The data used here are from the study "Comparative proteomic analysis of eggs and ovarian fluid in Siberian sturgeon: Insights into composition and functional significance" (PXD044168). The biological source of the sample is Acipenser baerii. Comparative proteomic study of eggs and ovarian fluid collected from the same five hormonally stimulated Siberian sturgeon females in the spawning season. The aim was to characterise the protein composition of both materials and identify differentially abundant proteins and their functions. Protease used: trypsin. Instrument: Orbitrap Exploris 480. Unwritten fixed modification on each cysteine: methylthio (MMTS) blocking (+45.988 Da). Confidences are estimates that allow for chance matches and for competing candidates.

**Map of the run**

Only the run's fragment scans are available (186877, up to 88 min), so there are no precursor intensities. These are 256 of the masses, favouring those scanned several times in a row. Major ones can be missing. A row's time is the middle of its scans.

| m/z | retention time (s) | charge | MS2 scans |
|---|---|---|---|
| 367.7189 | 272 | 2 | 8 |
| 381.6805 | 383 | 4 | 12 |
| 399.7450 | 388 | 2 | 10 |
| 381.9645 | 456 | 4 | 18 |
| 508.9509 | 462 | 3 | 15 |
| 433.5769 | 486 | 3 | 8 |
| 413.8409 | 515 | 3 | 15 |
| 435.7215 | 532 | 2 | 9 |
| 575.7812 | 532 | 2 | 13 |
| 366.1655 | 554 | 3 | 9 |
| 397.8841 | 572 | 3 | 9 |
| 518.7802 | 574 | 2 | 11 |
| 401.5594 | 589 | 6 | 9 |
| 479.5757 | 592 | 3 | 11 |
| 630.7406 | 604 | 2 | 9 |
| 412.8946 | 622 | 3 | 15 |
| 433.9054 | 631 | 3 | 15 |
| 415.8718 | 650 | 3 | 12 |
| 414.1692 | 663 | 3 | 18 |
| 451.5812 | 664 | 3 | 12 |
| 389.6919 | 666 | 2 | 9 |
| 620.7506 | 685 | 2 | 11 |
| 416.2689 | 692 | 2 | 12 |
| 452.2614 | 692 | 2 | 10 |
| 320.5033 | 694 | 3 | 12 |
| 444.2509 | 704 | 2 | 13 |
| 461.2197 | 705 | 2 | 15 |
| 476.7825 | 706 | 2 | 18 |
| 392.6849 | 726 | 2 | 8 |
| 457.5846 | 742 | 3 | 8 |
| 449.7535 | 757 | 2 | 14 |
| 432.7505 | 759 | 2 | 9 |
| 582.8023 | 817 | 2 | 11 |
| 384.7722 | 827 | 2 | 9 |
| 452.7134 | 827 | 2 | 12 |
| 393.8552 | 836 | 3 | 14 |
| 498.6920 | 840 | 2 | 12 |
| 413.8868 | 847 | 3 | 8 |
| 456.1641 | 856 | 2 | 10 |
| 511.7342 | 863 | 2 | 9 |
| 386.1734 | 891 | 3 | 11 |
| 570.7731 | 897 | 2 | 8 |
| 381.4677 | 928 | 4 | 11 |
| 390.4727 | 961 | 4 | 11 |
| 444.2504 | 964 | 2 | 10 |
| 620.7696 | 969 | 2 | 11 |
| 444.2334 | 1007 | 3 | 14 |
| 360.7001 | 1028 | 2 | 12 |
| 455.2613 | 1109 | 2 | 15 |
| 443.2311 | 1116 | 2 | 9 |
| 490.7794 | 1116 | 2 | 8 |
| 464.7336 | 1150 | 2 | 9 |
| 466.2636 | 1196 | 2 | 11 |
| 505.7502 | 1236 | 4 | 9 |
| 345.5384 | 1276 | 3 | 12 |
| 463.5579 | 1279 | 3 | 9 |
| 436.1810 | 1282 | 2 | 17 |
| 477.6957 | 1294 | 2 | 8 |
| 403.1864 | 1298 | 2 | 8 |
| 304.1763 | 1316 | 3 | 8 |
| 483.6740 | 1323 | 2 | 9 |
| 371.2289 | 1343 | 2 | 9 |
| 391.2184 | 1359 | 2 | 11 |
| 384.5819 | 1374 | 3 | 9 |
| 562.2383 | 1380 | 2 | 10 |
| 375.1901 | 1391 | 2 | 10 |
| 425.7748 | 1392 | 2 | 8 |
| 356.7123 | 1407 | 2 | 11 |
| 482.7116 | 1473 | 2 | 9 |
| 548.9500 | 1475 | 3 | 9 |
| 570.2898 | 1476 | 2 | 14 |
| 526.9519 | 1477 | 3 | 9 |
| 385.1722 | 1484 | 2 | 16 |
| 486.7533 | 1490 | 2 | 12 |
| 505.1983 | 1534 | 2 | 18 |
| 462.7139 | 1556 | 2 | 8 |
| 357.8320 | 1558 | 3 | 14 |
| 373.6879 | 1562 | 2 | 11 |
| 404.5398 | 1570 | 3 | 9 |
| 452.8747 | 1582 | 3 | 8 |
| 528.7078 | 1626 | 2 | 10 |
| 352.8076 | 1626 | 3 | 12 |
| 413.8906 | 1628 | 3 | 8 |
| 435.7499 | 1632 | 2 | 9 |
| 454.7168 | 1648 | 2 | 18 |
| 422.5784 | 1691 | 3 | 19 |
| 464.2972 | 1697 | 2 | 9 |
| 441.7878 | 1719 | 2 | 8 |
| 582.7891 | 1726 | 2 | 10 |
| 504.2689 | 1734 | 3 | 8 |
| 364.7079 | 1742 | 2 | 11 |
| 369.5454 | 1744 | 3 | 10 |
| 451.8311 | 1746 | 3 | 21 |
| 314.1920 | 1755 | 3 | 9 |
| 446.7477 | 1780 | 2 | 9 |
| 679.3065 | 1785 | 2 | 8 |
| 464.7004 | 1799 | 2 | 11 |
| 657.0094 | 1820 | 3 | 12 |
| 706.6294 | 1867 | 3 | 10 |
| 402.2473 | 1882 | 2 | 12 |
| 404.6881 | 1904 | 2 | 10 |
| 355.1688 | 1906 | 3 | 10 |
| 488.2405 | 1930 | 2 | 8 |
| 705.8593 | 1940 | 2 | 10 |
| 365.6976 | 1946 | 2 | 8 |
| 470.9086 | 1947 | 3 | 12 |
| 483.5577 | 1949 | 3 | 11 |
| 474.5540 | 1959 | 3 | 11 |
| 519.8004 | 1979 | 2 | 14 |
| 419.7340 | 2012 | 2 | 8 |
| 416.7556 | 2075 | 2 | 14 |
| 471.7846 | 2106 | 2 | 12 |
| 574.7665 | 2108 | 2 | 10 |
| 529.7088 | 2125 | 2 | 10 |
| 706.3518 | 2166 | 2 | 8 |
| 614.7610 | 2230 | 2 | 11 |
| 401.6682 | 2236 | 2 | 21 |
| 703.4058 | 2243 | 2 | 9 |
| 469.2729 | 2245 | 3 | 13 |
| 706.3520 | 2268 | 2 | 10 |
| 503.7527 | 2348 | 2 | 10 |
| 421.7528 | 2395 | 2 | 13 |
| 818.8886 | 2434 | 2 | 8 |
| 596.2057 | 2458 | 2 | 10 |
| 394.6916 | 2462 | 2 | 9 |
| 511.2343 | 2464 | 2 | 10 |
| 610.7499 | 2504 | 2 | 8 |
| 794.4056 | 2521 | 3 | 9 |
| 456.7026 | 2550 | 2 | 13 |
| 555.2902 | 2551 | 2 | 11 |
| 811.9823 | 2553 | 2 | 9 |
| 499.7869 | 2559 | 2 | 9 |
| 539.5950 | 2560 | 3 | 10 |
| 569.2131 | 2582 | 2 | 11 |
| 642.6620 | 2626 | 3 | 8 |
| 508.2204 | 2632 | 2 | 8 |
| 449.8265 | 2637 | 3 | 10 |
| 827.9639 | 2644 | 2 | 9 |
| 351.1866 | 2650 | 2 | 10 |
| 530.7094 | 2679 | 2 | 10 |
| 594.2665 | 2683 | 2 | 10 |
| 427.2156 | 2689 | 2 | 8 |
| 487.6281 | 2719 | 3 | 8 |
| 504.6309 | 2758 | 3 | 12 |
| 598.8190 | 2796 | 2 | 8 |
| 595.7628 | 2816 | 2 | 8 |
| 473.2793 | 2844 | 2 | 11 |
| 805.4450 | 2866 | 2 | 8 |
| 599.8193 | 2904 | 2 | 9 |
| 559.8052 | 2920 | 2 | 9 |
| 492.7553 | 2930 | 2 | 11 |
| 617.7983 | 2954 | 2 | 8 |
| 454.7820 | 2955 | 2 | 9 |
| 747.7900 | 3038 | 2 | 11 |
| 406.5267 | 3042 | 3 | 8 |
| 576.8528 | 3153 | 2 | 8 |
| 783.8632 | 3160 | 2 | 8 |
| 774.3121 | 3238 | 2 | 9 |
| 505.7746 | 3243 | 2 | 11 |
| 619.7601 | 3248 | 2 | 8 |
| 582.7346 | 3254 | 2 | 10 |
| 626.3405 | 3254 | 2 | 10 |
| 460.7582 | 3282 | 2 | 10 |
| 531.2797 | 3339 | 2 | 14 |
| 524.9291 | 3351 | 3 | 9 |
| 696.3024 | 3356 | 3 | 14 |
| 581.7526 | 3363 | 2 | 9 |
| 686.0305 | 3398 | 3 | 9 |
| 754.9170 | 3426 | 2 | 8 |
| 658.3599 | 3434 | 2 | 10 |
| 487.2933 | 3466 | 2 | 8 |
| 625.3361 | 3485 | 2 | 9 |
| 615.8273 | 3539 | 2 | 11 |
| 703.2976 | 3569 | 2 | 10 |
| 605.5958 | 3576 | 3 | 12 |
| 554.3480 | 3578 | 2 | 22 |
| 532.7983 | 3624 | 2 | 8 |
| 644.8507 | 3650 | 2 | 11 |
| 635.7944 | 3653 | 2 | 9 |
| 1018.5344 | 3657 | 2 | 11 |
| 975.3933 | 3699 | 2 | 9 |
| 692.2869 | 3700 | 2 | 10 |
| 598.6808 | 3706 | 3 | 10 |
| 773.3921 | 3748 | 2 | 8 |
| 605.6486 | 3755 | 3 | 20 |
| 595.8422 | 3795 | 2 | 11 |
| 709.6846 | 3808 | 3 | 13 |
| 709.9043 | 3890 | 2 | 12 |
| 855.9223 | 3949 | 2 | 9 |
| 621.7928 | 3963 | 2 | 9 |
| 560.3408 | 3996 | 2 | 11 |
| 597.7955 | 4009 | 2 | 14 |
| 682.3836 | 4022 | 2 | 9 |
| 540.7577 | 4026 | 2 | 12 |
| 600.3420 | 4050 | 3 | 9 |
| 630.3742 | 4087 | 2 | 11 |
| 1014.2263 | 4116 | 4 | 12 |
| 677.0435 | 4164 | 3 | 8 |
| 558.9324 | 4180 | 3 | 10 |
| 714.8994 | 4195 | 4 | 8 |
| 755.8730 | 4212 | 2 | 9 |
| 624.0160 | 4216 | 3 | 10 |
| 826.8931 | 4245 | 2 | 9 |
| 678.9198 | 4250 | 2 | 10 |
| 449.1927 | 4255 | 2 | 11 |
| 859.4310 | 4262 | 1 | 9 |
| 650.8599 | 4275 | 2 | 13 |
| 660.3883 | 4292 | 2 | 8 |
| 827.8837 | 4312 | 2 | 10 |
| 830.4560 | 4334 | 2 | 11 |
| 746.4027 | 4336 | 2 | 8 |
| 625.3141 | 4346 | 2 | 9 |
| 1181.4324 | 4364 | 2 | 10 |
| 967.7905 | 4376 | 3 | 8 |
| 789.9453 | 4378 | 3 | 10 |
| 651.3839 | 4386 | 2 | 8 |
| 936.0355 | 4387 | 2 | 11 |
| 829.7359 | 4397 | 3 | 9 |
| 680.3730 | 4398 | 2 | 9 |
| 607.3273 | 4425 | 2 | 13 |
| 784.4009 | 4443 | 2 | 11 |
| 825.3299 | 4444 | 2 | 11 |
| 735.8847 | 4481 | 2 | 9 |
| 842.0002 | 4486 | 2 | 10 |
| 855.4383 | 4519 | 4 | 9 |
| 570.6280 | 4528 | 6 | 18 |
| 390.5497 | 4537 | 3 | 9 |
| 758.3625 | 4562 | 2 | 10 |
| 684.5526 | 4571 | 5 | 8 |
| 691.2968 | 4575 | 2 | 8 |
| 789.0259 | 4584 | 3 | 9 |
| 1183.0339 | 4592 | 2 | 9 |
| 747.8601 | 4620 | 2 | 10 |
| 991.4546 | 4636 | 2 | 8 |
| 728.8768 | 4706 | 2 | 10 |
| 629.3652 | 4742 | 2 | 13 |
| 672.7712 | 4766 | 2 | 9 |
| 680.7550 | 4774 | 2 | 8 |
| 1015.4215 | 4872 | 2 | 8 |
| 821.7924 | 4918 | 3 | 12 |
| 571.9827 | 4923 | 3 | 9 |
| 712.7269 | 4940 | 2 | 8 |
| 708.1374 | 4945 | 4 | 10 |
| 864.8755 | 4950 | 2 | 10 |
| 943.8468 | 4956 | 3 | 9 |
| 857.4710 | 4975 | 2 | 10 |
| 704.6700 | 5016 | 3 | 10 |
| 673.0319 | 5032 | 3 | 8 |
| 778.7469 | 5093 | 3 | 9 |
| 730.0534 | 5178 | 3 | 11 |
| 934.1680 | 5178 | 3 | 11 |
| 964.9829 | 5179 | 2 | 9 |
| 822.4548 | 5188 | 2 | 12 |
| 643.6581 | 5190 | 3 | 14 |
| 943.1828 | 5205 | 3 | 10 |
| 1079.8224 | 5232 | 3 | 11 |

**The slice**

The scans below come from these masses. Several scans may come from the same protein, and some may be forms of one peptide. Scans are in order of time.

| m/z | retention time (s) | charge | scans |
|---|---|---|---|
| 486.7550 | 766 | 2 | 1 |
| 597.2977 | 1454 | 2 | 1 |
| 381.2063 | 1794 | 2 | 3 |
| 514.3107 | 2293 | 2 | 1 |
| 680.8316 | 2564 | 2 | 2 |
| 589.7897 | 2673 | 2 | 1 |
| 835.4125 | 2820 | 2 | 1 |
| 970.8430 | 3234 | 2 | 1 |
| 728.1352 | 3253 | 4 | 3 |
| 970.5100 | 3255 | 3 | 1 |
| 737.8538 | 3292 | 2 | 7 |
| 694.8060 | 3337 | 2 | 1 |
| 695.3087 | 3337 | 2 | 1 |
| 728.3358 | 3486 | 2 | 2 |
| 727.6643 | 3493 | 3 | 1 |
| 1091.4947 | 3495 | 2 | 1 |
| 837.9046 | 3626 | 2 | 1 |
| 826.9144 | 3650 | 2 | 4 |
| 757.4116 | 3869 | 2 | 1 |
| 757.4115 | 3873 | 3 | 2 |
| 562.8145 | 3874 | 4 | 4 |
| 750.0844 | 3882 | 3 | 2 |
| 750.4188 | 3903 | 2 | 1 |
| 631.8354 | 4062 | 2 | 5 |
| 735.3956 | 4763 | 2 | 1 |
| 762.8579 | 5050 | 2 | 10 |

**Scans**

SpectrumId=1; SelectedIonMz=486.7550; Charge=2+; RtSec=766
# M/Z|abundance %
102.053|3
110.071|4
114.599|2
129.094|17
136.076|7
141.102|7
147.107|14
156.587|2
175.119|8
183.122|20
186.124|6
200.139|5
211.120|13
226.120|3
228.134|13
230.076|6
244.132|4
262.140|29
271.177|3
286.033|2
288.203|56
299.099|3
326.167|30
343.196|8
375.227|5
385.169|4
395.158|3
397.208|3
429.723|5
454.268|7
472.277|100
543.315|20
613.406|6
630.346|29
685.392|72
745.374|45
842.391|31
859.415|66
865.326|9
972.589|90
Annotated peaks: y2 at 262.140, y3 at 375.227, y4 at 472.277, y5 at 543.315, y6 at 630.346, y7 at 745.374, y8 at 859.415, b2 at 228.134, y2-H2O at 244.132, y4-H2O at 454.268, y8-NH3 at 842.391, a2 at 200.139, internal ND at 230.076, internal APLD at 397.208
Top hit: INDSAPLDK (prob. 99%)
From: a variant or close relative of S-(hydroxymethyl)glutathione dehydrogenase (AOXY_G467, A0AAD8LV31, Acipenser oxyrinchus)

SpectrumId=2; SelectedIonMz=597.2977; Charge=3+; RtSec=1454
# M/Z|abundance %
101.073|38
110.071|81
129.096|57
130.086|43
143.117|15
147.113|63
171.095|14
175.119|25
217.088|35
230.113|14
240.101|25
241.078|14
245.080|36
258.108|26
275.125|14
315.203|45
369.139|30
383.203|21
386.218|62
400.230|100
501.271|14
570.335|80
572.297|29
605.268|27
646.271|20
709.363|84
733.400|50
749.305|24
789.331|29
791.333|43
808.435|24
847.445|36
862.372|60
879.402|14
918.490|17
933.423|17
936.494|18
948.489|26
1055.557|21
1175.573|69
Annotated peaks: y1 at 175.119, y4 at 400.230, y5 at 501.271, y8 at 879.402, b2 at 245.080, y4-NH3 at 383.203
Top hit: EDVALREPTKCTPAGR selected as M+1 (prob. 70%)
From: Serine/threonine-protein phosphatase 4 regulatory subunit 1-like (Ppp4r1, A0AAD8FUC6, Acipenser oxyrinchus), if the peptide is right

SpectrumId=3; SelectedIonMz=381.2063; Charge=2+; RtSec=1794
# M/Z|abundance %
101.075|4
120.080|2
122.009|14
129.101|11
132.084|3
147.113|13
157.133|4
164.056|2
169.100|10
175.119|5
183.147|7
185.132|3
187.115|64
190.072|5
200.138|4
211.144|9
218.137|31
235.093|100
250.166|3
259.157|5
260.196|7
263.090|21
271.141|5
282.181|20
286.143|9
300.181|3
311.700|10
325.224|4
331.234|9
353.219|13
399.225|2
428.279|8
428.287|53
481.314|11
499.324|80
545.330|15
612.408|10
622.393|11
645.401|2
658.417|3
Annotated peaks: y1 at 147.113, y2 at 260.196, y3 at 331.234, y5 at 499.324, y5 2+ at 250.166, y6 at 612.408, b2 at 263.090, y1-H2O at 129.101, a1 at 122.009, a2 at 235.093, internal LP-CO at 183.147, internal LP at 211.144, internal LPA at 282.181, internal LPAA at 353.219
Top hit: CLPAAIK (prob. 99%)
From: Serine/threonine-protein phosphatase 4 regulatory subunit 1-like (Ppp4r1, A0AAD8FUC6, Acipenser oxyrinchus)

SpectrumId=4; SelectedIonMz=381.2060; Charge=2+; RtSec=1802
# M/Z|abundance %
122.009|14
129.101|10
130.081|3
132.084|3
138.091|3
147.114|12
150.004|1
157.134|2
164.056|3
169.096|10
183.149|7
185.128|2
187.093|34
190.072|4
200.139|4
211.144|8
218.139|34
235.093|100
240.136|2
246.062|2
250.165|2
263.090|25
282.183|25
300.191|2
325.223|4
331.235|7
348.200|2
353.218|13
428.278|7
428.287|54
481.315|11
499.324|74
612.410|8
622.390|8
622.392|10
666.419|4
Same precursor as scan 3 and at about the same time. Recurring here: that scan's b2, y1, y3, y5, y5 2+ and y6.
Annotated peaks: y1 at 147.114, y3 at 331.235, y5 at 499.324, y5 2+ at 250.165, y6 at 612.410, b2 at 263.090, y1-H2O at 129.101, a1 at 122.009, a2 at 235.093, internal AI-CO at 157.134, internal PA at 169.096, internal LP-CO at 183.149, internal AI at 185.128, internal LP at 211.144, internal PAA at 240.136, internal LPA at 282.183, internal LPAA at 353.218
Top hit: CLPAAIK (prob. 95%)
From: Serine/threonine-protein phosphatase 4 regulatory subunit 1-like (Ppp4r1, A0AAD8FUC6, Acipenser oxyrinchus)

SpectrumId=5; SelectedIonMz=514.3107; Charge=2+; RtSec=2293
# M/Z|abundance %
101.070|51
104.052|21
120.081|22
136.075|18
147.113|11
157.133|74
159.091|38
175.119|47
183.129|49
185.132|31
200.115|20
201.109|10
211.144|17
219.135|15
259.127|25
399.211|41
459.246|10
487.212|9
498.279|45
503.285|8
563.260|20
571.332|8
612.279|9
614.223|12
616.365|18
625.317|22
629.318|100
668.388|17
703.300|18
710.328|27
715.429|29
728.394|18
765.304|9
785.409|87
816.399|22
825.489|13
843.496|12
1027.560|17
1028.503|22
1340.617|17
Annotated peaks: y1 at 147.113, y4 at 503.285, y5 at 616.365, y6 at 715.429, y7 at 843.496, y7-H2O at 825.489, a2 at 157.133, imm(Q) at 101.070
Top hit: ALQVLEQVK (prob. 99%)
From: T-complex protein 1 subunit zeta (EOD39_17296, A0A444V3S6, Acipenser ruthenus)

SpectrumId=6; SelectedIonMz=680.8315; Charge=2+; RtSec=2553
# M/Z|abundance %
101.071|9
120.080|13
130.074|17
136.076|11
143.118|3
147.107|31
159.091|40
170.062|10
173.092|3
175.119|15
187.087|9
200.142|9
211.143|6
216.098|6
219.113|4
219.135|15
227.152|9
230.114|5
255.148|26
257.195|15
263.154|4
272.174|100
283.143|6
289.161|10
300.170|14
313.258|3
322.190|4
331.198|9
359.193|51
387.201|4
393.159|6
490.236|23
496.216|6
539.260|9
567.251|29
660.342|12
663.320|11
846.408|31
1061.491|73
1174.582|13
Annotated peaks: y3 at 359.193, y4 at 490.236, y6 at 660.342, y8 at 846.408, y10 at 1061.491, y11 at 1174.582, b2 at 300.170, b3 at 387.201, a2 at 272.174, internal SQ at 216.098, imm(Q) at 101.071, imm(W) at 159.091
Top hit: WISQGEGLMPDK (prob. 99%)
From: S-(hydroxymethyl)glutathione dehydrogenase (AOXY_G467, A0AAD8LV31, Acipenser oxyrinchus)

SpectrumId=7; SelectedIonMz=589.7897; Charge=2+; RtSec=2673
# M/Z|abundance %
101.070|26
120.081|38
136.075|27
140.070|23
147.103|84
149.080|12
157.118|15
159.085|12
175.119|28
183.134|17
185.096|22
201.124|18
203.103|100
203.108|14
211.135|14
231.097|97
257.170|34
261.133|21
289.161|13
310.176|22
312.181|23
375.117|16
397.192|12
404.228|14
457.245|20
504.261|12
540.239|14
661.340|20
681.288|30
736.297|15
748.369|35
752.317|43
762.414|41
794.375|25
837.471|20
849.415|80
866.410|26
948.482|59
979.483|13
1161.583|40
Annotated peaks: y2 at 310.176, y3 at 457.245, y5 at 661.340, y6 at 748.369, y7 at 849.415, y8 at 948.482, b2 at 231.097, a2 at 203.103, internal VT at 201.124, imm(F) at 120.081, imm(Y) at 136.075
Top hit: TEVTSGFFYK (prob. 99%)
From: T-complex protein 1 subunit zeta (EOD39_17296, A0A444V3S6, Acipenser ruthenus)

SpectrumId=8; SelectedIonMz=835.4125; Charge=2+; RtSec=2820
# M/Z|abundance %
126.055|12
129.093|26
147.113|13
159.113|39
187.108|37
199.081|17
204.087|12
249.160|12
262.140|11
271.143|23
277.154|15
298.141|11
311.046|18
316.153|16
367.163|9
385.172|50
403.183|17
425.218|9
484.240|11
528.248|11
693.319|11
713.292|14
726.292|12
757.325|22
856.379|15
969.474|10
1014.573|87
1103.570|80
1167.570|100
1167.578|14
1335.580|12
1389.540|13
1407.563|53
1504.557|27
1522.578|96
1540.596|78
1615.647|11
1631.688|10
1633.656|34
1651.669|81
Annotated peaks: y1 at 147.113, y4 at 528.248, y6 at 757.325, y7 at 856.379, y8 at 969.474, y10 at 1167.570, b2 at 187.108, b3 at 316.153, b4 at 403.183, y6-CH4SO at 693.319, y10-CH4SO at 1103.570, b3-H2O at 298.141, b4-H2O at 385.172, b5-H2O at 484.240, a2 at 159.113
Top hit: SVESVPTLVNDYM[Oxidation]AK selected as M+1 (prob. 99%)
From: a variant or close relative of S-(hydroxymethyl)glutathione dehydrogenase (AOXY_G467, A0AAD8LV31, Acipenser oxyrinchus)

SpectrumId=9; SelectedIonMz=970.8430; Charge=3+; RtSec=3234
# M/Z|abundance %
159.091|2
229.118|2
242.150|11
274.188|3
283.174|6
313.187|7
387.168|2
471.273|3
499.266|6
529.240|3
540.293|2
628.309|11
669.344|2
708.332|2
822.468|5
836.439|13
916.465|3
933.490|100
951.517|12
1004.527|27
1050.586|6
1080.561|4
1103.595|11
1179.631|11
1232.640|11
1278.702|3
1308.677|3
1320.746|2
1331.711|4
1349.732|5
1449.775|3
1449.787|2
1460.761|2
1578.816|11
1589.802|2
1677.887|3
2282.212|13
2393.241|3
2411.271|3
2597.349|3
Annotated peaks: y2 at 274.188, y4 at 540.293, y7 at 836.439, y8 at 933.490, y9 at 1004.527, y10 at 1103.595, y11 at 1232.640, y12 at 1331.711, y13 at 1460.761, y14 at 1589.802, y21 at 2282.212, y22 at 2411.271, y23 at 2597.349, b3 at 242.150, b4 at 313.187, b5 at 499.266, b6 at 628.309, b13 at 1320.746, b14 at 1449.775, b15 at 1578.816, b16 at 1677.887, y8-NH3 at 916.465, y22-H2O at 2393.241, a5 at 471.273, internal EV at 229.118, internal AWE at 387.168, internal PLSIEE at 669.344, imm(W) at 159.091
Top hit: AAVAWEPGKPLSIEEVEVAPPQAHEVR selected as M+1 (prob. 99%)
From: S-(hydroxymethyl)glutathione dehydrogenase (AOXY_G467, A0AAD8LV31, Acipenser oxyrinchus)

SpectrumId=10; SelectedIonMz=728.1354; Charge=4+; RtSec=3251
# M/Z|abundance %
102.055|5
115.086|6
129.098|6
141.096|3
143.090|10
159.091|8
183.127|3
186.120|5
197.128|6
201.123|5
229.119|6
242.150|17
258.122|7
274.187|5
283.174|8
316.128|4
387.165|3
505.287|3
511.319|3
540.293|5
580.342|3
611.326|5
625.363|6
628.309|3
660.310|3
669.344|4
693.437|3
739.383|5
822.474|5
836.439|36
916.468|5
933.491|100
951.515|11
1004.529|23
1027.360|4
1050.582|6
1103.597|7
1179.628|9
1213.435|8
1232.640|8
Annotated peaks: y2 at 274.187, y4 at 540.293, y5 at 611.326, y6 at 739.383, y7 at 836.439, y8 at 933.491, y9 at 1004.529, y10 at 1103.597, y11 at 1232.640, b3 at 242.150, b6 at 628.309, y8-NH3 at 916.468, a2 at 115.086, internal LS at 201.123, internal EV at 229.119, internal AW at 258.122, internal PGK at 283.174, internal WE at 316.128, internal AWE at 387.165, internal PGKPLS at 580.342, internal PPQAHE at 660.310, internal PLSIEE at 669.344, imm(E) at 102.055, imm(W) at 159.091
Top hit: AAVAWEPGKPLSIEEVEVAPPQAHEVR (prob. 90%)
From: S-(hydroxymethyl)glutathione dehydrogenase (AOXY_G467, A0AAD8LV31, Acipenser oxyrinchus)

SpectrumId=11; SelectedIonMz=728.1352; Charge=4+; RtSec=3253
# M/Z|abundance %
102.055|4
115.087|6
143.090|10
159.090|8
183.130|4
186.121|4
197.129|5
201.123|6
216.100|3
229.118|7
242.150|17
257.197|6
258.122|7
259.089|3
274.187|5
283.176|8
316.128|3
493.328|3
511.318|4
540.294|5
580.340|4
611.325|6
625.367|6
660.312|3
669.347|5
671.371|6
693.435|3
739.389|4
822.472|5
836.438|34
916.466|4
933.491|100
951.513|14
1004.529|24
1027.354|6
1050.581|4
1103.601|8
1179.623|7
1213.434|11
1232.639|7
The same precursor as scan 10 and at about the same time. Shared peaks include scan 10's y4, y5, y6, y7, y8, y9, y10 and y11.
Annotated peaks: y2 at 274.187, y4 at 540.294, y5 at 611.325, y6 at 739.389, y7 at 836.438, y8 at 933.491, y9 at 1004.529, y10 at 1103.601, y11 at 1232.639, b3 at 242.150, y8-NH3 at 916.466, a2 at 115.087, internal LS at 201.123, internal EV at 229.118, internal AW at 258.122, internal PGK at 283.176, internal WE at 316.128, internal PPQAHE at 660.312, internal PLSIEE at 669.347, imm(E) at 102.055, imm(W) at 159.090
Top hit: AAVAWEPGKPLSIEEVEVAPPQAHEVR (prob. 90%)
From: S-(hydroxymethyl)glutathione dehydrogenase (AOXY_G467, A0AAD8LV31, Acipenser oxyrinchus)

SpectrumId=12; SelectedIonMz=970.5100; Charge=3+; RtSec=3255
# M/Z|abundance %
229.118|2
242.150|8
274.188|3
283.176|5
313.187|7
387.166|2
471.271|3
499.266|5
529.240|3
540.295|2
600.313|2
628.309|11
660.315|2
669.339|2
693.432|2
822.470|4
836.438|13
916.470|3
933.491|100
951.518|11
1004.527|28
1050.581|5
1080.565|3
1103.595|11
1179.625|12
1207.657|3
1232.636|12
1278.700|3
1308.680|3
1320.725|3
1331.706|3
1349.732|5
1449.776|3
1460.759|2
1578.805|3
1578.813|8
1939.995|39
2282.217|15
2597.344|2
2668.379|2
Same neutral mass as scan 11, in a different charge state and at about the same time. Recurring here: that scan's b3, y2, y7, y8, y9, y10 and y11.
Annotated peaks: y2 at 274.188, y7 at 836.438, y8 at 933.491, y9 at 1004.527, y10 at 1103.595, y11 at 1232.636, y12 at 1331.706, y13 at 1460.759, y21 at 2282.217, y23 at 2597.344, y24 at 2668.379, b3 at 242.150, b4 at 313.187, b5 at 499.266, b6 at 628.309, b12 at 1207.657, b13 at 1320.725, b14 at 1449.776, b15 at 1578.813, y8-NH3 at 916.470, a5 at 471.271, a6 at 600.313, internal EV at 229.118, internal PGK at 283.176, internal AWE at 387.166, internal PPQAHE at 660.315
Top hit: AAVAWEPGKPLSIEEVEVAPPQAHEVR (prob. 99%)
From: S-(hydroxymethyl)glutathione dehydrogenase (AOXY_G467, A0AAD8LV31, Acipenser oxyrinchus)

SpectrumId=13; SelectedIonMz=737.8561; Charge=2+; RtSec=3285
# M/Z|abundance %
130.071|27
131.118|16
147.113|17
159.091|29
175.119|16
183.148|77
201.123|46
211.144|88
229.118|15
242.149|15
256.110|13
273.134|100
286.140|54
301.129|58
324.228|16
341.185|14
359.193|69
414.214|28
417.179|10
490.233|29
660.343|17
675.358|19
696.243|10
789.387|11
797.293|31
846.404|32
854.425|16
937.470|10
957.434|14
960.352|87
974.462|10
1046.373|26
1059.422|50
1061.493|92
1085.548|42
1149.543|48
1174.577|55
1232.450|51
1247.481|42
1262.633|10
Relative to scan 6, this peptide measures about 114.05 Da heavier. Shared peaks include that scan's y3, y4, y6, y8, y10 and y11. Moved by the same mass: that scan's b2 to 414.214 (b3 here).
Annotated peaks: y1 at 147.113, y3 at 359.193, y4 at 490.233, y6 at 660.343, y7 at 789.387, y8 at 846.404, y9 at 974.462, y10 at 1061.493, y11 at 1174.577, b2 at 301.129, b3 at 414.214, y3-H2O at 341.185, y9-NH3 at 957.434, a2 at 273.134, internal IS at 201.123, imm(W) at 159.091
Top hit: NWISQGEGLMPDK (prob. 99%)
From: S-(hydroxymethyl)glutathione dehydrogenase (AOXY_G467, A0AAD8LV31, Acipenser oxyrinchus)
Apparently also in the isolation window: DIGMVYTEQCDR, 2+, precursor 738.30. Ions: y1 at 175.119, b2 at 229.118, b3 at 286.140, b4 at 417.179, y5 at 696.243, y6 at 797.293, y7 at 960.352, y8 at 1059.422, y10 at 1247.481

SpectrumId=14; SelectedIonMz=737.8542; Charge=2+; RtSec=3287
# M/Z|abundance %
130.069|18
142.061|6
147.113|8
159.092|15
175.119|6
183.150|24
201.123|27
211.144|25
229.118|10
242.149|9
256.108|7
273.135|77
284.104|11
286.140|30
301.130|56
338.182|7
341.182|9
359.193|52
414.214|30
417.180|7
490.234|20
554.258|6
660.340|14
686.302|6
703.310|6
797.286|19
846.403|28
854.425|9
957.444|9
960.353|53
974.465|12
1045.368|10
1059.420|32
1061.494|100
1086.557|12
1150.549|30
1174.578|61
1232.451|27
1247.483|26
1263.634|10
The same precursor as scan 13 and at about the same time. The peaks in common include that scan's y1, y3, y4, y6, y8, y9, y10 and y11.
Annotated peaks: y1 at 147.113, y3 at 359.193, y4 at 490.234, y6 at 660.340, y8 at 846.403, y9 at 974.465, y10 at 1061.494, y11 at 1174.578, b2 at 301.130, b3 at 414.214, y3-H2O at 341.182, y9-NH3 at 957.444, b2-NH3 at 284.104, a2 at 273.135, internal IS at 201.123, imm(W) at 159.092
Top hit: NWISQGEGLMPDK (prob. 99%)
From: S-(hydroxymethyl)glutathione dehydrogenase (AOXY_G467, A0AAD8LV31, Acipenser oxyrinchus)
Apparently also in the isolation window: DIGMVYTEQCDR, 2+, precursor 738.30. Ions: y1 at 175.119, b2 at 229.118, b3 at 286.140, b4 at 417.180, y7 at 960.353, y8 at 1059.420, y10 at 1247.483

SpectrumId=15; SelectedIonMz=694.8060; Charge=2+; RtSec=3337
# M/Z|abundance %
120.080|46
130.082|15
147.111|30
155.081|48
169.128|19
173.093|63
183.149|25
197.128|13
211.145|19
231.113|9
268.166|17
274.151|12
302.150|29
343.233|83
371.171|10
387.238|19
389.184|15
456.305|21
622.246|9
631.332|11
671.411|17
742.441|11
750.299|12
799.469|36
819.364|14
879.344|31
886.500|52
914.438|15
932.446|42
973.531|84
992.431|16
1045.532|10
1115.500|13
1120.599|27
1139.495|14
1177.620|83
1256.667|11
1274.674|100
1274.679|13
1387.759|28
Annotated peaks: y5 at 622.246, y6 at 750.299, y7 at 879.344, y8 at 992.431, y9 at 1139.495, b2-H2O at 231.113, imm(F) at 120.080
Top hit: FTFIEQCSNPR selected as M+1 (prob. 90%)
From: T-complex protein 1 subunit zeta (EOD39_17296, A0A444V3S6, Acipenser ruthenus)

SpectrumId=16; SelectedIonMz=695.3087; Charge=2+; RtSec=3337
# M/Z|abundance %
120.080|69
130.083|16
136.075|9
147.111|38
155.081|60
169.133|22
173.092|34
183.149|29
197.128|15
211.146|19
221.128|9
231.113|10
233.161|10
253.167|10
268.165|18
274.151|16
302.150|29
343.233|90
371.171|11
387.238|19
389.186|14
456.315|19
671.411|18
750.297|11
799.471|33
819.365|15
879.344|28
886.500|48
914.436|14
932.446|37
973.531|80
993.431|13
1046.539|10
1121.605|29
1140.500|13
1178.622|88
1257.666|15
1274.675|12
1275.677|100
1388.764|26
Annotated peaks: y6 at 750.297, y7 at 879.344, b2-H2O at 231.113, a2 at 221.128, imm(F) at 120.080
Top hit: FTFIEQCSNPR selected as M+2 (prob. 55%)
From: T-complex protein 1 subunit zeta (EOD39_17296, A0A444V3S6, Acipenser ruthenus), if the peptide is right

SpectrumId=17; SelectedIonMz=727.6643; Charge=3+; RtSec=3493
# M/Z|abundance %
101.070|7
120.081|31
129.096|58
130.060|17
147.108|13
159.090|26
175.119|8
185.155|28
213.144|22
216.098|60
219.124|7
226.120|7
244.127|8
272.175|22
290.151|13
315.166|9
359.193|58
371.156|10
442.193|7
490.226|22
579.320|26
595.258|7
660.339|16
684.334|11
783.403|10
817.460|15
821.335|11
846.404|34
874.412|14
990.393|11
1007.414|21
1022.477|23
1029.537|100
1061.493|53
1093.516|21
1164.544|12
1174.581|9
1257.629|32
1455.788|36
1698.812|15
Compared with scan 13, the neutral mass is about 706.27 Da heavier. The peaks in common include scan 13's y3, y6, y8, y10 and y11. Shifted by that mass: scan 13's b2 to 1007.414 (b8 here).
Annotated peaks: y3 at 359.193, y6 at 660.339, y8 at 846.404, y10 at 1061.493, y11 at 1174.581, b2 at 216.098, b3 at 315.166, b7 at 821.335, b8 at 1007.414, y2-H2O at 244.127, b8-NH3 at 990.393, b10-H2O 2+ at 595.258, imm(Q) at 101.070, imm(W) at 159.090
Top hit: TNVCDKNWISQGEGLMPDK (prob. 99%)
From: S-(hydroxymethyl)glutathione dehydrogenase (AOXY_G467, A0AAD8LV31, Acipenser oxyrinchus)

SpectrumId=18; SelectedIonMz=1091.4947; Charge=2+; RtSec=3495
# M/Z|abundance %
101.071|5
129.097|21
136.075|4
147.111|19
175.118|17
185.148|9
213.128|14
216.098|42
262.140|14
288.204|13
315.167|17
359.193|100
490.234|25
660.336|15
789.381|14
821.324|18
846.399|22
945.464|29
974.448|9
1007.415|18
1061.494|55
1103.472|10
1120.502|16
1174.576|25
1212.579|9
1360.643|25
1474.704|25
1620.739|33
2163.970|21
Annotated peaks: y1 at 147.111, y2 at 262.140, y3 at 359.193, y4 at 490.234, y6 at 660.336, y7 at 789.381, y8 at 846.399, y9 at 974.448, y10 at 1061.494, y11 at 1174.576, y12 at 1360.643, y13 at 1474.704, b2 at 216.098, b3 at 315.167, b7 at 821.324, b8 at 1007.415, b9 at 1120.502, b9-NH3 at 1103.472, imm(Q) at 101.071
Top hit: TNVCDKNWISQGEGLMPDK selected as M+1 (prob. 99%)
From: S-(hydroxymethyl)glutathione dehydrogenase (AOXY_G467, A0AAD8LV31, Acipenser oxyrinchus)

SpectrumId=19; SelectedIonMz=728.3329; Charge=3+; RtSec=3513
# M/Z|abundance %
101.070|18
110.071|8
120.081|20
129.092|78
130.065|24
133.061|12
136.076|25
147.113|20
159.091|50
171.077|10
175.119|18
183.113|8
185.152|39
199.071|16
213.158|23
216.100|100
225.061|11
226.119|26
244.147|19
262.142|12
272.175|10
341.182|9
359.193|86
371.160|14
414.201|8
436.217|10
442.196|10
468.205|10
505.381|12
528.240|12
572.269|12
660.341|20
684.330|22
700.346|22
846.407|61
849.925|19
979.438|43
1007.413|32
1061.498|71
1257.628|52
Annotated peaks: y1 at 147.113, y2 at 262.142, y3 at 359.193, y6 at 660.341, y8 at 846.407, y10 at 1061.498, b2 at 216.100, b8 at 1007.413, y3-H2O at 341.182, b2-NH3 at 199.071, imm(Q) at 101.070, imm(W) at 159.091
Top hit: TNVCDKNWISQGEGLMPDK selected as M+2 (prob. 90%)
From: S-(hydroxymethyl)glutathione dehydrogenase (AOXY_G467, A0AAD8LV31, Acipenser oxyrinchus)

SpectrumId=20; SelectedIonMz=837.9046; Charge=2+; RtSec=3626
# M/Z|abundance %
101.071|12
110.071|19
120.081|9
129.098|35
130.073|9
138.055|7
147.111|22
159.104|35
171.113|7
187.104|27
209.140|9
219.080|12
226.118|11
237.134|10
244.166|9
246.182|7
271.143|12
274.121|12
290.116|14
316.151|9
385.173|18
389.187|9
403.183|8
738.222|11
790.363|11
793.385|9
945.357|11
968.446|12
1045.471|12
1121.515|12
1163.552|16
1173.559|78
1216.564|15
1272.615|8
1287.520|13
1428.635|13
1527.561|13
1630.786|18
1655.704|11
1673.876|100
Annotated peaks: y1 at 147.111, y10 at 1173.559, y11 at 1272.615, b2 at 187.104, b3 at 316.151, b4 at 403.183, b11 at 1163.552, b4-H2O at 385.173
Top hit: SVESVPTLVNDYMAK + a sodium ion in place of a proton (+21.982 Da) (site open) (prob. 40%)
From: a variant or close relative of S-(hydroxymethyl)glutathione dehydrogenase (AOXY_G467, A0AAD8LV31, Acipenser oxyrinchus), if the peptide is right

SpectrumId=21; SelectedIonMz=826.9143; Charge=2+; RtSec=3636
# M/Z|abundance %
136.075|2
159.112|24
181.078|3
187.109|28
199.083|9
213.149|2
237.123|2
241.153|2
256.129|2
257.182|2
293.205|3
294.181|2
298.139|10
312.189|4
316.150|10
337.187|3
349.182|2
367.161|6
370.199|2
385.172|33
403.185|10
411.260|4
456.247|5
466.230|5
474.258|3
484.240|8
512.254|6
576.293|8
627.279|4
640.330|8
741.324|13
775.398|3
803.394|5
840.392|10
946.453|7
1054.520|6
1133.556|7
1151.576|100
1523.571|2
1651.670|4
Annotated peaks: y4 at 512.254, y5 at 627.279, y6 at 741.324, y7 at 840.392, y9 at 1054.520, y10 at 1151.576, y10 2+ at 576.293, b2 at 187.109, b3 at 316.150, b4 at 403.185, y10-H2O at 1133.556, b3-H2O at 298.139, b4-H2O at 385.172, b5-H2O at 484.240, a2 at 159.112, internal VPTL at 411.260, internal PTLVND at 640.330, imm(Y) at 136.075
Top hit: SVESVPTLVNDYMAK (prob. 99%)
From: a variant or close relative of S-(hydroxymethyl)glutathione dehydrogenase (AOXY_G467, A0AAD8LV31, Acipenser oxyrinchus)

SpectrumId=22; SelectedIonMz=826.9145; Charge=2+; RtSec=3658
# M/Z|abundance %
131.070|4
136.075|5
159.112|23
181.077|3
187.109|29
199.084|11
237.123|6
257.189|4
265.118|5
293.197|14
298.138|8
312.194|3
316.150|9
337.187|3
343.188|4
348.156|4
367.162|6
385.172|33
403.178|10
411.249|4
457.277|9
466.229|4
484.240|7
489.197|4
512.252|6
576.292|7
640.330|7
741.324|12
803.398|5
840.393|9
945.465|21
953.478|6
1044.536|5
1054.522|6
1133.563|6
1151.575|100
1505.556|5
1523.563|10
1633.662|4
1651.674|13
Same precursor as scan 21 and at about the same time. Recurring here: scan 21's b3, b4, y4, y6, y7, y9, y10 and y10 2+.
Annotated peaks: y4 at 512.252, y6 at 741.324, y7 at 840.393, y8 at 953.478, y9 at 1054.522, y10 at 1151.575, y10 2+ at 576.292, b2 at 187.109, b3 at 316.150, b4 at 403.178, y10-H2O at 1133.563, b3-H2O at 298.138, b4-H2O at 385.172, b5-H2O at 484.240, a2 at 159.112, internal PTL at 312.194, internal PTLVND at 640.330, imm(Y) at 136.075
Top hit: SVESVPTLVNDYMAK (prob. 99%)
From: a variant or close relative of S-(hydroxymethyl)glutathione dehydrogenase (AOXY_G467, A0AAD8LV31, Acipenser oxyrinchus)

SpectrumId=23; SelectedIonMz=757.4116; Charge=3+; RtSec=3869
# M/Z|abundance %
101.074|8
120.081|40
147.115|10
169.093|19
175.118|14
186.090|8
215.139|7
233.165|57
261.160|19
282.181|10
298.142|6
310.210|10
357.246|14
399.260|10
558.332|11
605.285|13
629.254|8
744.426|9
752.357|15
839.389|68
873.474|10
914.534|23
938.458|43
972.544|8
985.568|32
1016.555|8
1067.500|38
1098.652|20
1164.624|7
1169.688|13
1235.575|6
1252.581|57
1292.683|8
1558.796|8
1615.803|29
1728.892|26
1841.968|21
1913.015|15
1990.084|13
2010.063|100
Annotated peaks: no ion series assigned
Top hit: not identified

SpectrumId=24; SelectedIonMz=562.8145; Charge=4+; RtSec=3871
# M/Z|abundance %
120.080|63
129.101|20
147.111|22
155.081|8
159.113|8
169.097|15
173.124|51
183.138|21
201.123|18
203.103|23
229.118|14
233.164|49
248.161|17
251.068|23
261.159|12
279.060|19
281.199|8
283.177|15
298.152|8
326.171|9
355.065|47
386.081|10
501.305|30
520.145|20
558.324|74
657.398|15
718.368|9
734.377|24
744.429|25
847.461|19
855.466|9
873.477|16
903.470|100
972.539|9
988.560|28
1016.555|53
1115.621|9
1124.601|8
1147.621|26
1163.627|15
Annotated peaks: y1 at 147.111, y2 at 248.161, y5 at 501.305, y6 at 558.324, y7 at 657.398, y8 at 744.429, y9 at 873.477, y10 at 972.539, b2 at 261.159, b12 at 1163.627, y1-H2O at 129.101, y9-H2O at 855.466, a2 at 233.164, imm(F) at 120.080
Top hit: LFPAILGHEGAGIVESVGPGVTK (prob. 90%)
From: a variant or close relative of S-(hydroxymethyl)glutathione dehydrogenase (AOXY_G467, A0AAD8LV31, Acipenser oxyrinchus)

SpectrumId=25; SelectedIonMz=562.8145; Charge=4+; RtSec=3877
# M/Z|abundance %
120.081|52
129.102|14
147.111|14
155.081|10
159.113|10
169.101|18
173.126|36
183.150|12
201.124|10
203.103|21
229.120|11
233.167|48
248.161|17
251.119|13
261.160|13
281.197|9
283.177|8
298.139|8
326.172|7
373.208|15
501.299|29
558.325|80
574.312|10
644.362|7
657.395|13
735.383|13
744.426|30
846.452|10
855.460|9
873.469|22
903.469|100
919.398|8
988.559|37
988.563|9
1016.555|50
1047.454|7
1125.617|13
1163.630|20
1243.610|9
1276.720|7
The same precursor as scan 24 and at about the same time. Shared peaks include scan 24's b12, y1, y2, y5, y6, y7, y8 and y9.
Annotated peaks: y1 at 147.111, y2 at 248.161, y5 at 501.299, y6 at 558.325, y7 at 657.395, y8 at 744.426, y9 at 873.469, b2 at 261.160, b12 at 1163.630, b13 at 1276.720, y1-H2O at 129.102, y9-H2O at 855.460, y12-NH3 at 1125.617, a2 at 233.167, internal GP at 155.081, internal VT at 201.124, internal VE at 229.120, imm(F) at 120.081
Top hit: LFPAILGHEGAGIVESVGPGVTK (prob. 90%)
From: a variant or close relative of S-(hydroxymethyl)glutathione dehydrogenase (AOXY_G467, A0AAD8LV31, Acipenser oxyrinchus)

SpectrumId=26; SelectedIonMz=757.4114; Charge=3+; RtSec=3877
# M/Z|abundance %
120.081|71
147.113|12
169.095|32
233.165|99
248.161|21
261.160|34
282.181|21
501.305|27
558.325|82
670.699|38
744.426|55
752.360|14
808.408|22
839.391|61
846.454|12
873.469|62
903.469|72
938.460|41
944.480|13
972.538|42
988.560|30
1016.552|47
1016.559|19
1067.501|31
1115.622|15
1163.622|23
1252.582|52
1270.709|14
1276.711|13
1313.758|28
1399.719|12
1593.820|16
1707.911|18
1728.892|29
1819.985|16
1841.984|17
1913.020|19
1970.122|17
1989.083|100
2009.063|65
Compared with scan 24, the neutral mass is about 21.98 Da heavier. Recurring here: that scan's b2, y1, y2, y5, y6, y8, y9 and y10.
Annotated peaks: y1 at 147.113, y2 at 248.161, y5 at 501.305, y6 at 558.325, y8 at 744.426, y9 at 873.469, y10 at 972.538, y14 at 1270.709, y17 2+ at 808.408, y18 at 1728.892, y19 at 1841.984, y20 at 1913.020, b2 at 261.160, a2 at 233.165, internal PAI at 282.181, imm(F) at 120.081
Top hit: LFPAILGHEGAGIVESVGPGVTK with a sodium ion in place of a proton (+21.982 Da) (unlocalised) (prob. 90%)
From: a variant or close relative of S-(hydroxymethyl)glutathione dehydrogenase (AOXY_G467, A0AAD8LV31, Acipenser oxyrinchus)

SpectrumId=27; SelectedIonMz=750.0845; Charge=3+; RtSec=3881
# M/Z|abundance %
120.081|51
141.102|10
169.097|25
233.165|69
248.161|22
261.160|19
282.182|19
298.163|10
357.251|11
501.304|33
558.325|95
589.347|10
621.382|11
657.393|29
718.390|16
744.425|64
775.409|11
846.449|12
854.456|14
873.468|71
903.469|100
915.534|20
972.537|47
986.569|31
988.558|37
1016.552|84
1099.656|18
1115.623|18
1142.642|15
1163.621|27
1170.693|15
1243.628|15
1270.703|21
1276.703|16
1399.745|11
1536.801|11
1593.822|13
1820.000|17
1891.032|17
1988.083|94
Same neutral mass as scan 24, in a different charge state and at about the same time. Recurring here: scan 24's b12, y2, y5, y6, y7, y8, y9 and y10.
Annotated peaks: y2 at 248.161, y5 at 501.304, y6 at 558.325, y7 at 657.393, y8 at 744.425, y9 at 873.468, y10 at 972.537, y12 at 1142.642, y14 at 1270.703, y15 at 1399.745, y16 at 1536.801, y17 at 1593.822, y19 at 1820.000, y20 at 1891.032, y21 at 1988.083, b2 at 261.160, b12 at 1163.621, b13 at 1276.703, a2 at 233.165, internal PA-CO at 141.102, internal PA at 169.097, internal PAI at 282.182, internal PAILGH at 589.347, imm(F) at 120.081
Top hit: LFPAILGHEGAGIVESVGPGVTK (prob. 99%)
From: a variant or close relative of S-(hydroxymethyl)glutathione dehydrogenase (AOXY_G467, A0AAD8LV31, Acipenser oxyrinchus)

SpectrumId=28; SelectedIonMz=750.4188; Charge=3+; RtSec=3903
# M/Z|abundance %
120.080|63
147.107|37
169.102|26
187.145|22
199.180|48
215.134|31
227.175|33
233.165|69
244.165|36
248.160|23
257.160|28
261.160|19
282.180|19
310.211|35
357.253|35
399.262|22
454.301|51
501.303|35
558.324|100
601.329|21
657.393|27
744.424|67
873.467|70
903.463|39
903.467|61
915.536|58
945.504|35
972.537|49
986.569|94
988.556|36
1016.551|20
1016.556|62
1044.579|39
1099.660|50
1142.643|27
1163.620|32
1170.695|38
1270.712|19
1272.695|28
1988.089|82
Annotated peaks: y2 at 248.160, y5 at 501.303, y6 at 558.324, y7 at 657.393, y8 at 744.424, y9 at 873.467, y10 at 972.537, y12 at 1142.643, y21 at 1988.089, b2 at 261.160, b12 at 1163.620, a2 at 233.165, internal IL-CO at 199.180, internal IL at 227.175, internal PAI at 282.180, imm(F) at 120.080
Top hit: LFPAILGHEGAGIVESVGPGVTK selected as M+1 (prob. 99%)
From: a variant or close relative of S-(hydroxymethyl)glutathione dehydrogenase (AOXY_G467, A0AAD8LV31, Acipenser oxyrinchus)

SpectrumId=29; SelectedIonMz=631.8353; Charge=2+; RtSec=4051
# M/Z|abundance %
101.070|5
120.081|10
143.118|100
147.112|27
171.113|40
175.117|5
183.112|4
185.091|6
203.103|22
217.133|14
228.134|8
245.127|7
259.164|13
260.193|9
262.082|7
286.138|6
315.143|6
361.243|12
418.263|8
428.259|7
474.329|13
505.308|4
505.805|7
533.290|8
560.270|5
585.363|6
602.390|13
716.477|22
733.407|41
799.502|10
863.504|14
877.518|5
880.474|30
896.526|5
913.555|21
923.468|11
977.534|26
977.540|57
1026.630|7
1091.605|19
Annotated peaks: y1 at 147.112, y4 at 418.263, y5 at 533.290, y7 at 733.407, y8 at 880.474, y9 at 977.534, b2 at 171.113, b3 at 286.138, a2 at 143.118, internal PF-CO at 217.133, internal PF at 245.127, internal PFSLD at 560.270, imm(F) at 120.081
Top hit: GIDPFSLDSLAK (prob. 99%)
From: T-complex protein 1 subunit zeta (EOD39_17296, A0A444V3S6, Acipenser ruthenus)

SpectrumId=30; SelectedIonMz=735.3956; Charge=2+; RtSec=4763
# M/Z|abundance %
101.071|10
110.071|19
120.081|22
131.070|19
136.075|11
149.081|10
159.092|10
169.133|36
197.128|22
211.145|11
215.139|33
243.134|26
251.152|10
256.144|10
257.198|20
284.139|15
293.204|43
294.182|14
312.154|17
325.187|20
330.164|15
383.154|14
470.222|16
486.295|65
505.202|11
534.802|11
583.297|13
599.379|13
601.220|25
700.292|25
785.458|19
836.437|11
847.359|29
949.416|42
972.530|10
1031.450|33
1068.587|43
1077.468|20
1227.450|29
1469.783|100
Annotated peaks: y4 at 486.295, y5 at 599.379, y6 at 785.458, y8 at 1068.587, y8 2+ at 534.802, b2 at 243.134, b3 at 330.164, b3-H2O at 312.154, a2 at 215.139, internal PWW at 470.222, imm(W) at 159.092
Top hit: IESAPWWLPIEK selected as M+1 (prob. 99%)
From: T-complex protein 1 subunit zeta (EOD39_17296, A0A444V3S6, Acipenser ruthenus)

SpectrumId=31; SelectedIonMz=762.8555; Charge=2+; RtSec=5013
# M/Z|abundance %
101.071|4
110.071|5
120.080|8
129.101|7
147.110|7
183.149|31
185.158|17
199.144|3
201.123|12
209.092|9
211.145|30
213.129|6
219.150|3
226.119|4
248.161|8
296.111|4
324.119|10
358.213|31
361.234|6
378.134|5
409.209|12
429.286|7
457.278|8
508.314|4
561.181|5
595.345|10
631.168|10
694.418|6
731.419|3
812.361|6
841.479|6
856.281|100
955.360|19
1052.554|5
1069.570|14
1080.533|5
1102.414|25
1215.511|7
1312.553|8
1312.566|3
Annotated peaks: y1 at 147.110, y2 at 296.111, y5 at 631.168, y7 at 856.281, y8 at 955.360, y9 at 1102.414, y10 at 1215.511, y11 at 1312.553, y1-H2O at 129.101, internal PLF at 358.213, internal PLFV at 457.278, internal PQCGE at 561.181, imm(Q) at 101.071, imm(F) at 120.080
Top hit: VIPLFVPQCGECK (prob. 99%)
From: S-(hydroxymethyl)glutathione dehydrogenase (AOXY_G467, A0AAD8LV31, Acipenser oxyrinchus)

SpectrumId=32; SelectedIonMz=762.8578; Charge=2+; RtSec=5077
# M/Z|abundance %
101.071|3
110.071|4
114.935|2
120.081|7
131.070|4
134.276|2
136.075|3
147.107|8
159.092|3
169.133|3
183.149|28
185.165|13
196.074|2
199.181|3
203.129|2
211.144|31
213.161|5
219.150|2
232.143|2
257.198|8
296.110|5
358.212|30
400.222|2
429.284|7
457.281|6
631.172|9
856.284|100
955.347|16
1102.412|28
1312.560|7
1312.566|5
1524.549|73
Same precursor as scan 31. Shared peaks include scan 31's y2, y5, y7, y8, y9 and y11.
Annotated peaks: y2 at 296.110, y5 at 631.172, y7 at 856.284, y8 at 955.347, y9 at 1102.412, y11 at 1312.560, b2 at 213.161, a2 at 185.165, internal IP-CO at 183.149, internal IP at 211.144, internal PLF at 358.212, internal PLFV at 457.281, imm(Q) at 101.071, imm(F) at 120.081
Top hit: VIPLFVPQCGECK (prob. 99%)
From: S-(hydroxymethyl)glutathione dehydrogenase (AOXY_G467, A0AAD8LV31, Acipenser oxyrinchus)

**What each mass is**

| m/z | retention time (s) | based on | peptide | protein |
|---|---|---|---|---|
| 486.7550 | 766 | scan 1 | INDSAPLDK | a variant or close relative of S-(hydroxymethyl)glutathione dehydrogenase (A0AAD8LV31) |
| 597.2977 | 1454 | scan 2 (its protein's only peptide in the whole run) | EDVALREPTKCTPAGR selected as M+1 (uncertain) | Ppp4r1, if the peptide is right (rests on one peptide) |
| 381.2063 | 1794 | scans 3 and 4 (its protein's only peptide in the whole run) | CLPAAIK | Ppp4r1 (rests on one peptide) |
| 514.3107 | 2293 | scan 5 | ALQVLEQVK | T-complex protein 1 subunit zeta (A0A444V3S6) |
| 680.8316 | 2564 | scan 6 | WISQGEGLMPDK | S-(hydroxymethyl)glutathione dehydrogenase (A0AAD8LV31) |
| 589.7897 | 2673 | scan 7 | TEVTSGFFYK | T-complex protein 1 subunit zeta (A0A444V3S6) |
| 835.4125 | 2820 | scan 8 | SVESVPTLVNDYM[Oxidation]AK selected as M+1 | a variant or close relative of S-(hydroxymethyl)glutathione dehydrogenase (A0AAD8LV31) |
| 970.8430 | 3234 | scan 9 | AAVAWEPGKPLSIEEVEVAPPQAHEVR selected as M+1 | S-(hydroxymethyl)glutathione dehydrogenase (A0AAD8LV31) |
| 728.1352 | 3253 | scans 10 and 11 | AAVAWEPGKPLSIEEVEVAPPQAHEVR | S-(hydroxymethyl)glutathione dehydrogenase (A0AAD8LV31) |
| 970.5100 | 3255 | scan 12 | AAVAWEPGKPLSIEEVEVAPPQAHEVR | S-(hydroxymethyl)glutathione dehydrogenase (A0AAD8LV31) |
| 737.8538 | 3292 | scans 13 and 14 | NWISQGEGLMPDK | S-(hydroxymethyl)glutathione dehydrogenase (A0AAD8LV31) |
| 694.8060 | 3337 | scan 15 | FTFIEQCSNPR selected as M+1 | T-complex protein 1 subunit zeta (A0A444V3S6) |
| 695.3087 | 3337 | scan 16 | FTFIEQCSNPR selected as M+2 (uncertain) | T-complex protein 1 subunit zeta (A0A444V3S6), if the peptide is right |
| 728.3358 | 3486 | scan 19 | TNVCDKNWISQGEGLMPDK selected as M+2 | S-(hydroxymethyl)glutathione dehydrogenase (A0AAD8LV31) |
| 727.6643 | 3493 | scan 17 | TNVCDKNWISQGEGLMPDK | S-(hydroxymethyl)glutathione dehydrogenase (A0AAD8LV31) |
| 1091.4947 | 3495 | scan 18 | TNVCDKNWISQGEGLMPDK selected as M+1 | S-(hydroxymethyl)glutathione dehydrogenase (A0AAD8LV31) |
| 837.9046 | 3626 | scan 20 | SVESVPTLVNDYMAK plus a sodium ion in place of a proton (+21.982 Da), site not determined (only a guess) | a variant or close relative of S-(hydroxymethyl)glutathione dehydrogenase (A0AAD8LV31), if the peptide is right |
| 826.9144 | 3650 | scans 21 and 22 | SVESVPTLVNDYMAK | a variant or close relative of S-(hydroxymethyl)glutathione dehydrogenase (A0AAD8LV31) |
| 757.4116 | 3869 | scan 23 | unassigned | - |
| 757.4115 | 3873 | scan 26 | LFPAILGHEGAGIVESVGPGVTK plus a sodium ion in place of a proton (+21.982 Da), site not determined | a variant or close relative of S-(hydroxymethyl)glutathione dehydrogenase (A0AAD8LV31) |
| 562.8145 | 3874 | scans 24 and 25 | LFPAILGHEGAGIVESVGPGVTK | a variant or close relative of S-(hydroxymethyl)glutathione dehydrogenase (A0AAD8LV31) |
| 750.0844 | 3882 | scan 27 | LFPAILGHEGAGIVESVGPGVTK | a variant or close relative of S-(hydroxymethyl)glutathione dehydrogenase (A0AAD8LV31) |
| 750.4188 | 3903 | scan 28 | LFPAILGHEGAGIVESVGPGVTK selected as M+1 | a variant or close relative of S-(hydroxymethyl)glutathione dehydrogenase (A0AAD8LV31) |
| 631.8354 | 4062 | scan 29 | GIDPFSLDSLAK | T-complex protein 1 subunit zeta (A0A444V3S6) |
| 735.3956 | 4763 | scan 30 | IESAPWWLPIEK selected as M+1 | T-complex protein 1 subunit zeta (A0A444V3S6) |
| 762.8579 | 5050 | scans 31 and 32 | VIPLFVPQCGECK | S-(hydroxymethyl)glutathione dehydrogenase (A0AAD8LV31) |

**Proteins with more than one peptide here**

- Scans 1, 6, 8, 9, 10, 11, 12, 13, 14, 17, 18, 19, 21, 22, 24, 25, 26, 27, 28, 31 and 32: 8 peptides of S-(hydroxymethyl)glutathione dehydrogenase (AOXY_G467, A0AAD8LV31, Acipenser oxyrinchus) or of its close relatives. Scan 20 may belong here too.
- Scans 5, 7, 15, 29 and 30: 5 peptides of T-complex protein 1 subunit zeta (EOD39_17296, A0A444V3S6, Acipenser ruthenus). These scans cover residues 130-138, 242-251, 295-306, 359-369 and 544-555 of its 747 residues. Scan 16 may belong here too.